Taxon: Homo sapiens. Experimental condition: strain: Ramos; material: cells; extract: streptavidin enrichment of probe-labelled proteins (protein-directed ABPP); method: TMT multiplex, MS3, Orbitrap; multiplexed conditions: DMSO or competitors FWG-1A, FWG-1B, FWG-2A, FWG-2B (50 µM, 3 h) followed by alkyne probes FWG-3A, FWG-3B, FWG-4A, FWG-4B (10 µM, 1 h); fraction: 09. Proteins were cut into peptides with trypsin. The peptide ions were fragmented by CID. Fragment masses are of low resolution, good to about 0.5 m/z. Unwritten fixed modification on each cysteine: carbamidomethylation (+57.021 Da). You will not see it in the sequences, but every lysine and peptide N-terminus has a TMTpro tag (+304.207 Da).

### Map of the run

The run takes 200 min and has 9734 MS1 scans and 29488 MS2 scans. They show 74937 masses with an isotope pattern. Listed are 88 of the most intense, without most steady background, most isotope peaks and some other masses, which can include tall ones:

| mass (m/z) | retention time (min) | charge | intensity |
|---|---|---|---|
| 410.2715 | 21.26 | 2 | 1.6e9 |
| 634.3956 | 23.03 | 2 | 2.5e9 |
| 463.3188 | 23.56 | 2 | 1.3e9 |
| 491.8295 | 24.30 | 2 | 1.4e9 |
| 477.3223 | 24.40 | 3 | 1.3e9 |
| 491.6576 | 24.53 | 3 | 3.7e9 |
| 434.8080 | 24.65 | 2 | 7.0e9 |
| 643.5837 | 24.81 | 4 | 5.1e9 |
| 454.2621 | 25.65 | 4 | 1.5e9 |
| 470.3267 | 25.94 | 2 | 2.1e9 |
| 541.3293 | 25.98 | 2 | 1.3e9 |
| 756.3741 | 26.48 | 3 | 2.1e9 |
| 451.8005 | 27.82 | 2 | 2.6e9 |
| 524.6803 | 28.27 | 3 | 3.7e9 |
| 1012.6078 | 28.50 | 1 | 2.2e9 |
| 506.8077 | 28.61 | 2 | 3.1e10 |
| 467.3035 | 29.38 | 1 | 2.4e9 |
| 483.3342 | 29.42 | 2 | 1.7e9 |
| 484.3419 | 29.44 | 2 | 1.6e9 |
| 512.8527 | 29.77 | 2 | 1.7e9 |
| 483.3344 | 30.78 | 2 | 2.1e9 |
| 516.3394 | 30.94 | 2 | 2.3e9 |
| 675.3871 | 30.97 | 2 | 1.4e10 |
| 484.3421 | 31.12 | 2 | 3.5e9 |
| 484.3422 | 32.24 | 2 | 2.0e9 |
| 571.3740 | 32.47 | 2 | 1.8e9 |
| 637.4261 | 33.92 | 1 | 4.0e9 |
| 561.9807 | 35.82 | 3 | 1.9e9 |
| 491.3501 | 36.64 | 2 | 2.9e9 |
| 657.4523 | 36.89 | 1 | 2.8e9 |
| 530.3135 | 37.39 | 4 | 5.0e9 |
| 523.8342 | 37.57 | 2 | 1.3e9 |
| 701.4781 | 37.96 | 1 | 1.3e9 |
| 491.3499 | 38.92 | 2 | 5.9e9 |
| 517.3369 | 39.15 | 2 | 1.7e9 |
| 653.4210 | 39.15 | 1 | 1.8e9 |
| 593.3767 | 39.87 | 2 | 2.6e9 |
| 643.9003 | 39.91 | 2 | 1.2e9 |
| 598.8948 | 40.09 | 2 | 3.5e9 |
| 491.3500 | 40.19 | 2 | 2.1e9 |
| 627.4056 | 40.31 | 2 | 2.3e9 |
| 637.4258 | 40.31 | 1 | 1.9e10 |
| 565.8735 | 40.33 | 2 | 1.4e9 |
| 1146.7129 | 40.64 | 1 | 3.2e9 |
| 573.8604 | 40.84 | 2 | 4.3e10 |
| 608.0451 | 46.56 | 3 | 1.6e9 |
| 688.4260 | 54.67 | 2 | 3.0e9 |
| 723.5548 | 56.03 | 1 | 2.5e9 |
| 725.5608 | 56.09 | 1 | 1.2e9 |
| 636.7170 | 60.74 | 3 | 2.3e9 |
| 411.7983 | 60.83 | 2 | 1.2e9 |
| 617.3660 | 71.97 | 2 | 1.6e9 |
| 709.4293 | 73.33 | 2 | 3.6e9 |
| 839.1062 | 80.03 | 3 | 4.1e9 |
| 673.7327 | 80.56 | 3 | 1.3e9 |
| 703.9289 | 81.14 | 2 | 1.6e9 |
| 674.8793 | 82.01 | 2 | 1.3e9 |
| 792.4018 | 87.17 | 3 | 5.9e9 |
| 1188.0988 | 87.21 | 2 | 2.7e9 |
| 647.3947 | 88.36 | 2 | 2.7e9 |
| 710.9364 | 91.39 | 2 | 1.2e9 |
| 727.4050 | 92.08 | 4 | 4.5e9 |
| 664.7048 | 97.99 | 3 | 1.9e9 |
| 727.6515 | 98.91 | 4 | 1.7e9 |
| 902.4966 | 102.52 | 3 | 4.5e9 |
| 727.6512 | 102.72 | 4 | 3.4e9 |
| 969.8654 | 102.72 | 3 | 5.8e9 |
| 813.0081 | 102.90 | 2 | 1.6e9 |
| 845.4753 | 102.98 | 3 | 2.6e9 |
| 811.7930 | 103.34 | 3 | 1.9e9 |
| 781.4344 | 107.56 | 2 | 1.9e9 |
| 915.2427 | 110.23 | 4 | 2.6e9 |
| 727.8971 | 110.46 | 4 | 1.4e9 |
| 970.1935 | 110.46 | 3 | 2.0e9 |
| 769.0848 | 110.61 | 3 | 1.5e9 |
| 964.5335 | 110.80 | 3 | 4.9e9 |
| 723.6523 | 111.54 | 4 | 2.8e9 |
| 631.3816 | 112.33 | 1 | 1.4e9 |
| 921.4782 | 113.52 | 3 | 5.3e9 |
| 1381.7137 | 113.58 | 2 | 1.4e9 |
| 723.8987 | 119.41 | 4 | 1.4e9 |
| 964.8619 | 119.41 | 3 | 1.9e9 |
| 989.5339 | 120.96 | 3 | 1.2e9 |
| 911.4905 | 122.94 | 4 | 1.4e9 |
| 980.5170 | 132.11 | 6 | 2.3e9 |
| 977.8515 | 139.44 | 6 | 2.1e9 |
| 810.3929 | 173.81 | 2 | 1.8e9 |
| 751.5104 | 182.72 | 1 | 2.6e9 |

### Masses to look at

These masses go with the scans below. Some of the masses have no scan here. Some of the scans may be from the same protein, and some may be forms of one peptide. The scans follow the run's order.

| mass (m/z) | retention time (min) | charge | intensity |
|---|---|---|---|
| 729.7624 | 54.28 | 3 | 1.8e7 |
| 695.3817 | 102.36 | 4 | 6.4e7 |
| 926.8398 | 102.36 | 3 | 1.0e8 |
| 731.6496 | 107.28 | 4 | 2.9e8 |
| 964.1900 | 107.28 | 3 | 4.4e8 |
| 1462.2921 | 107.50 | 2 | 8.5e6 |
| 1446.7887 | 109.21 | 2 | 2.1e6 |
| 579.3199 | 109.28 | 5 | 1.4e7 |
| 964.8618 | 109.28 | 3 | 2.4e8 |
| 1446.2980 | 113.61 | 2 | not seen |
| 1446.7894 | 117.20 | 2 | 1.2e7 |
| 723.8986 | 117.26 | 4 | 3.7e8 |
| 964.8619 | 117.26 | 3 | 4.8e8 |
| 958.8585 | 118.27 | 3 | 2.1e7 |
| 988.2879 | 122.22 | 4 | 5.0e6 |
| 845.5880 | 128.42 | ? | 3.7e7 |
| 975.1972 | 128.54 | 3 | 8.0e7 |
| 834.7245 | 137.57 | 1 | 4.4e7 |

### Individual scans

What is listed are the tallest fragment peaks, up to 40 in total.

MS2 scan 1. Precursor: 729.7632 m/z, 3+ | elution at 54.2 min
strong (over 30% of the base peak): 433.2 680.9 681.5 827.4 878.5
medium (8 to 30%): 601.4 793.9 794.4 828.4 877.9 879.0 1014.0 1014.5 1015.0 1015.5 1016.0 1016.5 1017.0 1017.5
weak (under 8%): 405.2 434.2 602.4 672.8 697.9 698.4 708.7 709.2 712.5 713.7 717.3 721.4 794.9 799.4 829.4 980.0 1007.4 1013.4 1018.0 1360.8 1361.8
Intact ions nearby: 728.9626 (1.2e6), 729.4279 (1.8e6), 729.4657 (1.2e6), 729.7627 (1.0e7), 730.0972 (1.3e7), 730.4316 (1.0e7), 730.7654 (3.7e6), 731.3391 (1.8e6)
Putative IDs: {"QPAPEPPKPYSLVR": "90%"}
Ion assignments:
a1	405.2
b1	433.2
b1 isotope	434.2
b3	601.4
b3 isotope	602.4
y9 2+	680.9
b4	698.4
y6-NH3	717.3
y11 2+	794.4
a5	799.4
b5	827.4
b5 isotope	828.4
y13 2+	878.5
b13 2+	1007.4
y9	1360.8
y9 isotope	1361.8

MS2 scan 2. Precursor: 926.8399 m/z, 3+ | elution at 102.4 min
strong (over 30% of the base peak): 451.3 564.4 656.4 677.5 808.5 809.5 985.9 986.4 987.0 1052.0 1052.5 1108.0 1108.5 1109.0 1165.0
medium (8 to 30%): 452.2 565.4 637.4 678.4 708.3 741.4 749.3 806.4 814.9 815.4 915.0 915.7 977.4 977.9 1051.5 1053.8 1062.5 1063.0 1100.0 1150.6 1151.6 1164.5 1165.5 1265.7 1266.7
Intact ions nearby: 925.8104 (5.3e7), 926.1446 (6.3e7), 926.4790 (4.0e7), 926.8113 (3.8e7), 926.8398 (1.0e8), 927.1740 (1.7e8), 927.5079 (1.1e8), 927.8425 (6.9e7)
Putative IDs: {"ITHPNFNGNTLDNDIMLIK": "90%"}
Ion assignments:
y1	451.3
y1 isotope	452.2
y2	564.4
y2 isotope	565.4
b3	656.4
y3	677.5
y3 isotope	678.4
b12-NH3 2+ or b12-H2O 2+	806.4
y4	808.5
y4 isotope	809.5
b12 2+	815.4
b15-NH3 2+ or b15-H2O 2+	977.4
b15 2+	986.4
b16 2+	1052.0
y16 2+	1062.5
b17 2+	1108.5
y7	1150.6
b18 2+	1165.0
y8	1265.7
y8 isotope	1266.7

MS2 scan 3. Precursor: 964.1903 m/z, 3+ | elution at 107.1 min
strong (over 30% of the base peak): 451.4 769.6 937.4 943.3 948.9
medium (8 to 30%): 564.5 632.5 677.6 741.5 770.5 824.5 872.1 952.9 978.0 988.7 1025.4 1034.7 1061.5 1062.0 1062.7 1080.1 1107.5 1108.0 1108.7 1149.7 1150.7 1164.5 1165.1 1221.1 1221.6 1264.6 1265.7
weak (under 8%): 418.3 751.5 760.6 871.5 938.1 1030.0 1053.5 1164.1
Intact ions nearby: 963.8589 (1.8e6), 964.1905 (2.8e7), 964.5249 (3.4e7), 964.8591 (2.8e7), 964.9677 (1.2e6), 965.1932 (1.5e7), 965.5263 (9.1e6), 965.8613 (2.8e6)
Compared with scan 2, this peptide measures about 112.05 Da heavier. The peaks in common include that scan's y1, y2 and y3. Shifted by that mass, divided by the ion's charge: scan 2's b12 2+ to 871.5 (b13 2+ here), b16 2+ to 1108.0 (b17 2+ here), b17 2+ to 1164.5 (b18 2+ here), b18 2+ to 1221.1 (b19 2+ here).
Putative IDs: {"IITHPNFNGNTLDN(-nh3)DIM(ox)LIK": "70%"}
Ion assignments:
b1	418.3
y1	451.4
y2	564.5
b3	632.5
y3	677.6
a4	741.5
b4-H2O	751.5
b4	769.6
b4 isotope	770.5
y4	824.5
b13 2+	871.5
b15 2+	978.0
y16 2+	1061.5
b17 2+	1108.0
y7	1149.7
b18 2+	1164.5
b19 2+	1221.1
y8	1264.6
y8 isotope	1265.7

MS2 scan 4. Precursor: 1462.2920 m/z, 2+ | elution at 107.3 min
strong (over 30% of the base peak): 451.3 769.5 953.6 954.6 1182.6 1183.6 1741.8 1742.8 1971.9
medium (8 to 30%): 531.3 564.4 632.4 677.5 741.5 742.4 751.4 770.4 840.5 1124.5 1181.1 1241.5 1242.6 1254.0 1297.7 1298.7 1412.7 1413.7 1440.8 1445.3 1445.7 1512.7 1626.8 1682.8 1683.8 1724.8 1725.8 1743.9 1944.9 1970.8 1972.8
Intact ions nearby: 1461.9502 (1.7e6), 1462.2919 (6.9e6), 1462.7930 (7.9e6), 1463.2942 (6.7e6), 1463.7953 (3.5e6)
Relative to scan 2, the neutral mass is about 145.07 Da heavier. The peaks in common include scan 2's y1, y2 and y3. Shifted by that mass: that scan's y4 to 953.6 (y5 here).
Putative IDs: {"IITHPNFNGNTLDNDIM(diox)LIK": "90%"}
Ion assignments:
y1	451.3
b2	531.3
y2	564.4
b3	632.4
y3	677.5
a4	741.5
b4-H2O	751.4
b4	769.5
b4 isotope	770.4
y4	840.5
y5	953.6
y5 isotope	954.6
y7	1182.6
y7 isotope	1183.6
b8	1241.5
b8 isotope	1242.6
y8	1297.7
b9	1298.7
b10	1412.7
b10 isotope	1413.7
b12	1626.8
y12	1682.8
b13-NH3	1724.8
b13-NH3 isotope	1725.8
b13	1741.8
b15	1970.8

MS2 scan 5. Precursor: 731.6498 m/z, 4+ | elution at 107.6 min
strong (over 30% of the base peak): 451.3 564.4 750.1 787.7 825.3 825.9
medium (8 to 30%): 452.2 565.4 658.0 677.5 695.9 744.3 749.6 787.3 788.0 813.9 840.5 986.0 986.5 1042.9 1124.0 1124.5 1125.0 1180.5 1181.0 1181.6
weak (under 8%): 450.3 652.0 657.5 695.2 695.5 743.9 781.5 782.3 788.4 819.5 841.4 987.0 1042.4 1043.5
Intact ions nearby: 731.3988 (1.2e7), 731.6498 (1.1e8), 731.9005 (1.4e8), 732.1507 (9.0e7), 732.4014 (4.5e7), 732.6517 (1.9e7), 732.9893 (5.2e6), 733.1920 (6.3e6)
Putative IDs: {"IITHPNFNGNTLDNDIM(diox)LIK": "40%"}
Ion assignments:
y1	451.3
y1 isotope	452.2
y2	564.4
y2 isotope	565.4
y3	677.5
b12 2+ or y11 2+	813.9
y4	840.5
y4 isotope	841.4
b15 2+	986.5
b16 2+	1042.9
b17 2+	1124.5
b18 2+	1181.0

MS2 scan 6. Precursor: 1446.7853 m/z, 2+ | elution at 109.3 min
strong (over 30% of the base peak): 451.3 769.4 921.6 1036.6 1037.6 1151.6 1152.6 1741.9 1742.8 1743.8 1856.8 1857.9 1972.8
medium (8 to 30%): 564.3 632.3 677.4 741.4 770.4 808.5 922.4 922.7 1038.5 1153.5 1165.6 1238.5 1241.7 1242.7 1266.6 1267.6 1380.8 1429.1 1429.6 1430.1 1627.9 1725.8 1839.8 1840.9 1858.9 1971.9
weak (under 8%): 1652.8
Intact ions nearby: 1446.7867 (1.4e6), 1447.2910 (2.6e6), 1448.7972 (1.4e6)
Against scan 4, this peptide measures about 31.01 Da lighter. The peaks in common include that scan's b3, b4, b8, b13, y1, y2 and y3. Shifted by that mass: that scan's y7 to 1151.6, y8 to 1266.6.
Putative IDs: {"IITHPNFNGNTLDN(deam)DIMLIK": "98%"}
Ion assignments:
y1	451.3
y2	564.3
b3	632.3
y3	677.4
a4	741.4
b4	769.4
b4 isotope	770.4
y4	808.5
y5	921.6
y5 isotope	922.4
y6	1036.6
y6 isotope	1037.6
y7	1151.6
y7 isotope	1152.6
b18 2+	1165.6
y19 2+	1238.5
b8	1241.7
b8 isotope	1242.7
y8	1266.6
b13	1741.9
b14-NH3	1839.8
b14	1856.8
b15	1971.9

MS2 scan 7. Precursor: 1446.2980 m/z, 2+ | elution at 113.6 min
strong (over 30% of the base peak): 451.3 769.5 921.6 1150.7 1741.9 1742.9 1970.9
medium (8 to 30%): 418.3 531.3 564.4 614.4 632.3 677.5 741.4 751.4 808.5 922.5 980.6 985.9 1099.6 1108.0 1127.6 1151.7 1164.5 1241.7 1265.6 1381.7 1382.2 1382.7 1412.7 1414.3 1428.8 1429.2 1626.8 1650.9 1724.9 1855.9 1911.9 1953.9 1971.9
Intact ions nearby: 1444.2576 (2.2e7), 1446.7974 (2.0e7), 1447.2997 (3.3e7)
Relative to scan 6, this peptide measures about 0.97 Da lighter. Shared peaks include scan 6's b4, b8, b13, y1, y2, y3, y4 and y5.
Putative IDs: {"IITHPNFNGNTLDNDIMLIK": "99%"}
Ion assignments:
b1	418.3
y1	451.3
b2	531.3
y2	564.4
b3-H2O	614.4
b3	632.3
y3	677.5
a4	741.4
b4-H2O	751.4
b4	769.5
y4	808.5
y5	921.6
y5 isotope	922.5
b6	980.6
b15 2+	985.9
a7	1099.6
b17 2+	1108.0
b7	1127.6
y7	1150.7
y7 isotope	1151.7
b18 2+	1164.5
b8	1241.7
y8	1265.6
b10	1412.7
b12	1626.8
y12	1650.9
b13-NH3	1724.9
b13	1741.9
b13 isotope	1742.9
b14	1855.9
y14	1911.9
b15-NH3	1953.9
b15	1970.9
b15 isotope	1971.9

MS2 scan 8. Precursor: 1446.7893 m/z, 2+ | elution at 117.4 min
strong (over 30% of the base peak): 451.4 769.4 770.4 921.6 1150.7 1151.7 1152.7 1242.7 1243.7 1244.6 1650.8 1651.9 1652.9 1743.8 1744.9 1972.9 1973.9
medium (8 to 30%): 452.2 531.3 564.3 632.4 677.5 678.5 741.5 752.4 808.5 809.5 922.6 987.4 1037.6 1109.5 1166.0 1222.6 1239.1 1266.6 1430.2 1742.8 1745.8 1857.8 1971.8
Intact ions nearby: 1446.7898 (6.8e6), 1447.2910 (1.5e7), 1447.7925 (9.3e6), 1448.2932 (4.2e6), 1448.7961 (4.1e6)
Same precursor as scan 6, but 8 min later. A modification may sit on another residue here, which would move the fragments between the two sites. Recurring here: scan 6's b3, b4, b15, y1, y2, y3, y4 and y5.
Putative IDs: {"IITHPNFN(deam)GNTLDNDIMLIK": "85%"}
Ion assignments:
y1	451.4
y1 isotope	452.2
b2	531.3
y2	564.3
b3	632.4
y3	677.5
a4	741.5
b4-NH3	752.4
b4	769.4
y4	808.5
y4 isotope	809.5
y5	921.6
y5 isotope	922.6
b7-H2O	1109.5
y7	1150.7
b8	1242.7
y12	1650.8
b13	1742.8
b15	1971.8

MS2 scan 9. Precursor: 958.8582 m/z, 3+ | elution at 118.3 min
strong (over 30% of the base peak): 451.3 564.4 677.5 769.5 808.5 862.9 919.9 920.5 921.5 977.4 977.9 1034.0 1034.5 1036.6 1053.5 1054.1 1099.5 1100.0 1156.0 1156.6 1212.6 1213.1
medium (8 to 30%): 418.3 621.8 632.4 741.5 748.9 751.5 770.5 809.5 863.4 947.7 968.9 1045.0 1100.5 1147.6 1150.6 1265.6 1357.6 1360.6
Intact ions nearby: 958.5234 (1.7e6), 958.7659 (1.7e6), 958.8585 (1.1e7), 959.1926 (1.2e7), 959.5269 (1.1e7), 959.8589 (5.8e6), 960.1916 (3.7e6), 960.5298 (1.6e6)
Putative IDs: {"IITHPNFNGN(-nh3)TLDNDIMLIK": "35%", "IITHPNFN(-nh3)GNTLDNDIMLIK": "20%", "IITHPN(-nh3)FNGNTLDNDIMLIK": "15%"}
Ion assignments, taking the likeliest candidate:
b1	418.3
y1	451.3
y2	564.4
b8 2+	621.8
b3	632.4
y3	677.5
a4	741.5
b11 2+	748.9
b4-H2O	751.5
b4	769.5
b4 isotope	770.5
y4	808.5
y4 isotope	809.5
b13 2+	862.9
b14 2+	919.9
y5	921.5
b15-NH3 2+ or b15-H2O 2+	968.9
b15 2+	977.4
b16 2+	1034.0
y6	1036.6
y16-NH3 2+ or y16-H2O 2+	1045.0
y16 2+	1053.5
b17 2+	1099.5
b18-NH3 2+ or b18-H2O 2+	1147.6
y7	1150.6
b18 2+	1156.0
b19 2+	1212.6
y8	1265.6

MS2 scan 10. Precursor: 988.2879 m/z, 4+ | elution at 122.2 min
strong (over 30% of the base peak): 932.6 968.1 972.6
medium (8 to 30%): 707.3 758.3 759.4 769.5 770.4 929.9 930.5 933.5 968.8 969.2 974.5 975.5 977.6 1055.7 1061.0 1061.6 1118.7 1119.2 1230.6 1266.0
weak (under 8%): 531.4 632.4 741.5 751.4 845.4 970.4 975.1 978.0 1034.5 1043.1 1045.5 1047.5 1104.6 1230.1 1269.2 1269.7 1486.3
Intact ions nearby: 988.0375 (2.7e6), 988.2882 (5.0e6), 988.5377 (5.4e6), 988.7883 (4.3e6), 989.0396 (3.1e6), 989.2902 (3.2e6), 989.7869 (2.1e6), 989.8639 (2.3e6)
Putative IDs: {"IITHPNFNGNTLDNDIM(diox)LIKLSSPATLNSR": "30%"}
Ion assignments:
b2	531.4
b3	632.4
b10 2+	707.3
b4-H2O	751.4
y7	758.3
y7 isotope	759.4
b4	769.5
b4 isotope	770.4
y8	845.4
y9	932.6
y9 isotope	933.5
y10	1045.5
y26 3+	1061.6
b28 3+	1230.6
y20 2+	1269.7

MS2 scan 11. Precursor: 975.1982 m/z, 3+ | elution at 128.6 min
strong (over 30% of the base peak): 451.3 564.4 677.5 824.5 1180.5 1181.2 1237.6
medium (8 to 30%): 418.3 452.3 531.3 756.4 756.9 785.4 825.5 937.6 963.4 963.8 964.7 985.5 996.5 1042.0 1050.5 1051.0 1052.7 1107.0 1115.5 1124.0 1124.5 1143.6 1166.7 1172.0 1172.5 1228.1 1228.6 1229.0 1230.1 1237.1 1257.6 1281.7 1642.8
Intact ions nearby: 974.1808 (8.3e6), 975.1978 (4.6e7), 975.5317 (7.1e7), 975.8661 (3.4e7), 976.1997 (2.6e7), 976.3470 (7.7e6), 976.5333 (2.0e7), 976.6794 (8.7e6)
Against scan 7, this peptide measures about 31.99 Da heavier. Recurring here: scan 7's b1, b2, y1, y2 and y3. Shifted by that mass, divided by the ion's charge: that scan's b17 2+ to 1124.0, b18 2+ to 1180.5.
Putative IDs: {"IITH(ox)PNFNGNTLDNDIM(ox)LIK": "70%"}
Ion assignments:
b1	418.3
y1	451.3
y1 isotope	452.3
b2	531.3
y2	564.4
y3	677.5
b11-H2O 2+	756.4
b4	785.4
y4	824.5
y4 isotope	825.5
y5	937.6
y14 2+	964.7
b15-NH3 2+ or b15-H2O 2+	985.5
b6	996.5
b16-NH3 2+ or b16-H2O 2+	1042.0
b16 2+	1050.5
y6	1052.7
b17 2+	1124.0
b7	1143.6
y7	1166.7
b18-NH3 2+ or b18-H2O 2+	1172.0
b18 2+	1180.5
b19-H2O 2+	1228.1
b19 2+	1237.6
b8	1257.6
y8	1281.7
b12	1642.8

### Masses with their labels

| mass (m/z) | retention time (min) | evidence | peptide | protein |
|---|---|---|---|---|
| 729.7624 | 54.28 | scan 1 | QPAPEPPKPYSLVR | SRRM2 |
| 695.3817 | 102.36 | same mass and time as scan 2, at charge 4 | ITHPNFNGNTLDNDIMLIK | Trypsin (P00761) of Sus scrofa, a contaminant |
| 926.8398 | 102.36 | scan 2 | ITHPNFNGNTLDNDIMLIK | Trypsin (P00761) of Sus scrofa, a contaminant |
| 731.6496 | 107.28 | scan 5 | IITHPNFNGNTLDNDIM(diox)LIK (only a guess) | Trypsin (P00761) of Sus scrofa, a contaminant, if the peptide is right |
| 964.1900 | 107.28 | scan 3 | IITHPNFNGNTLDN(-nh3)DIM(ox)LIK (uncertain) | Trypsin (P00761) of Sus scrofa, a contaminant, if the peptide is right |
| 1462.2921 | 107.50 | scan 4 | IITHPNFNGNTLDNDIM(diox)LIK | Trypsin (P00761) of Sus scrofa, a contaminant |
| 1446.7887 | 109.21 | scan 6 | IITHPNFNGNTLDN(deam)DIMLIK | Trypsin (P00761) of Sus scrofa, a contaminant |
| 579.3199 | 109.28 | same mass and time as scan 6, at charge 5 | IITHPNFNGNTLDN(deam)DIMLIK | Trypsin (P00761) of Sus scrofa, a contaminant |
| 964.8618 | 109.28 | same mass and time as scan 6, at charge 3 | IITHPNFNGNTLDN(deam)DIMLIK | Trypsin (P00761) of Sus scrofa, a contaminant |
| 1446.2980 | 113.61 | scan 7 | IITHPNFNGNTLDNDIMLIK | Trypsin (P00761) of Sus scrofa, a contaminant |
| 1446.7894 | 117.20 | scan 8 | IITHPNFN(deam)GNTLDNDIMLIK | Trypsin (P00761) of Sus scrofa, a contaminant |
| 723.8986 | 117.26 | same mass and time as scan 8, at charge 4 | IITHPNFN(deam)GNTLDNDIMLIK | Trypsin (P00761) of Sus scrofa, a contaminant |
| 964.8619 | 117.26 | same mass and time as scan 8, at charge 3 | IITHPNFN(deam)GNTLDNDIMLIK | Trypsin (P00761) of Sus scrofa, a contaminant |
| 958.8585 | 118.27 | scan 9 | IITHPNFNGN(-nh3)TLDNDIMLIK (only a guess) | Trypsin (P00761) of Sus scrofa, a contaminant, if the peptide is right |
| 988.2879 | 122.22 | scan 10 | IITHPNFNGNTLDNDIM(diox)LIKLSSPATLNSR (only a guess) | Trypsin (P00761) of Sus scrofa, a contaminant, if the peptide is right |
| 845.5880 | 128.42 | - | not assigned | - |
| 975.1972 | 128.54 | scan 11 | IITH(ox)PNFNGNTLDNDIM(ox)LIK (uncertain) | Trypsin (P00761) of Sus scrofa, a contaminant, if the peptide is right |
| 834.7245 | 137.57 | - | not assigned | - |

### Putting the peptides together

- Scans 2, 4, 6, 7 and 8: 2 peptides of Trypsin (P00761, Sus scrofa), a common contaminant. These scans cover residues 78-97 of its 231 residues. Scans 3, 5, 9, 10 and 11 may belong here too.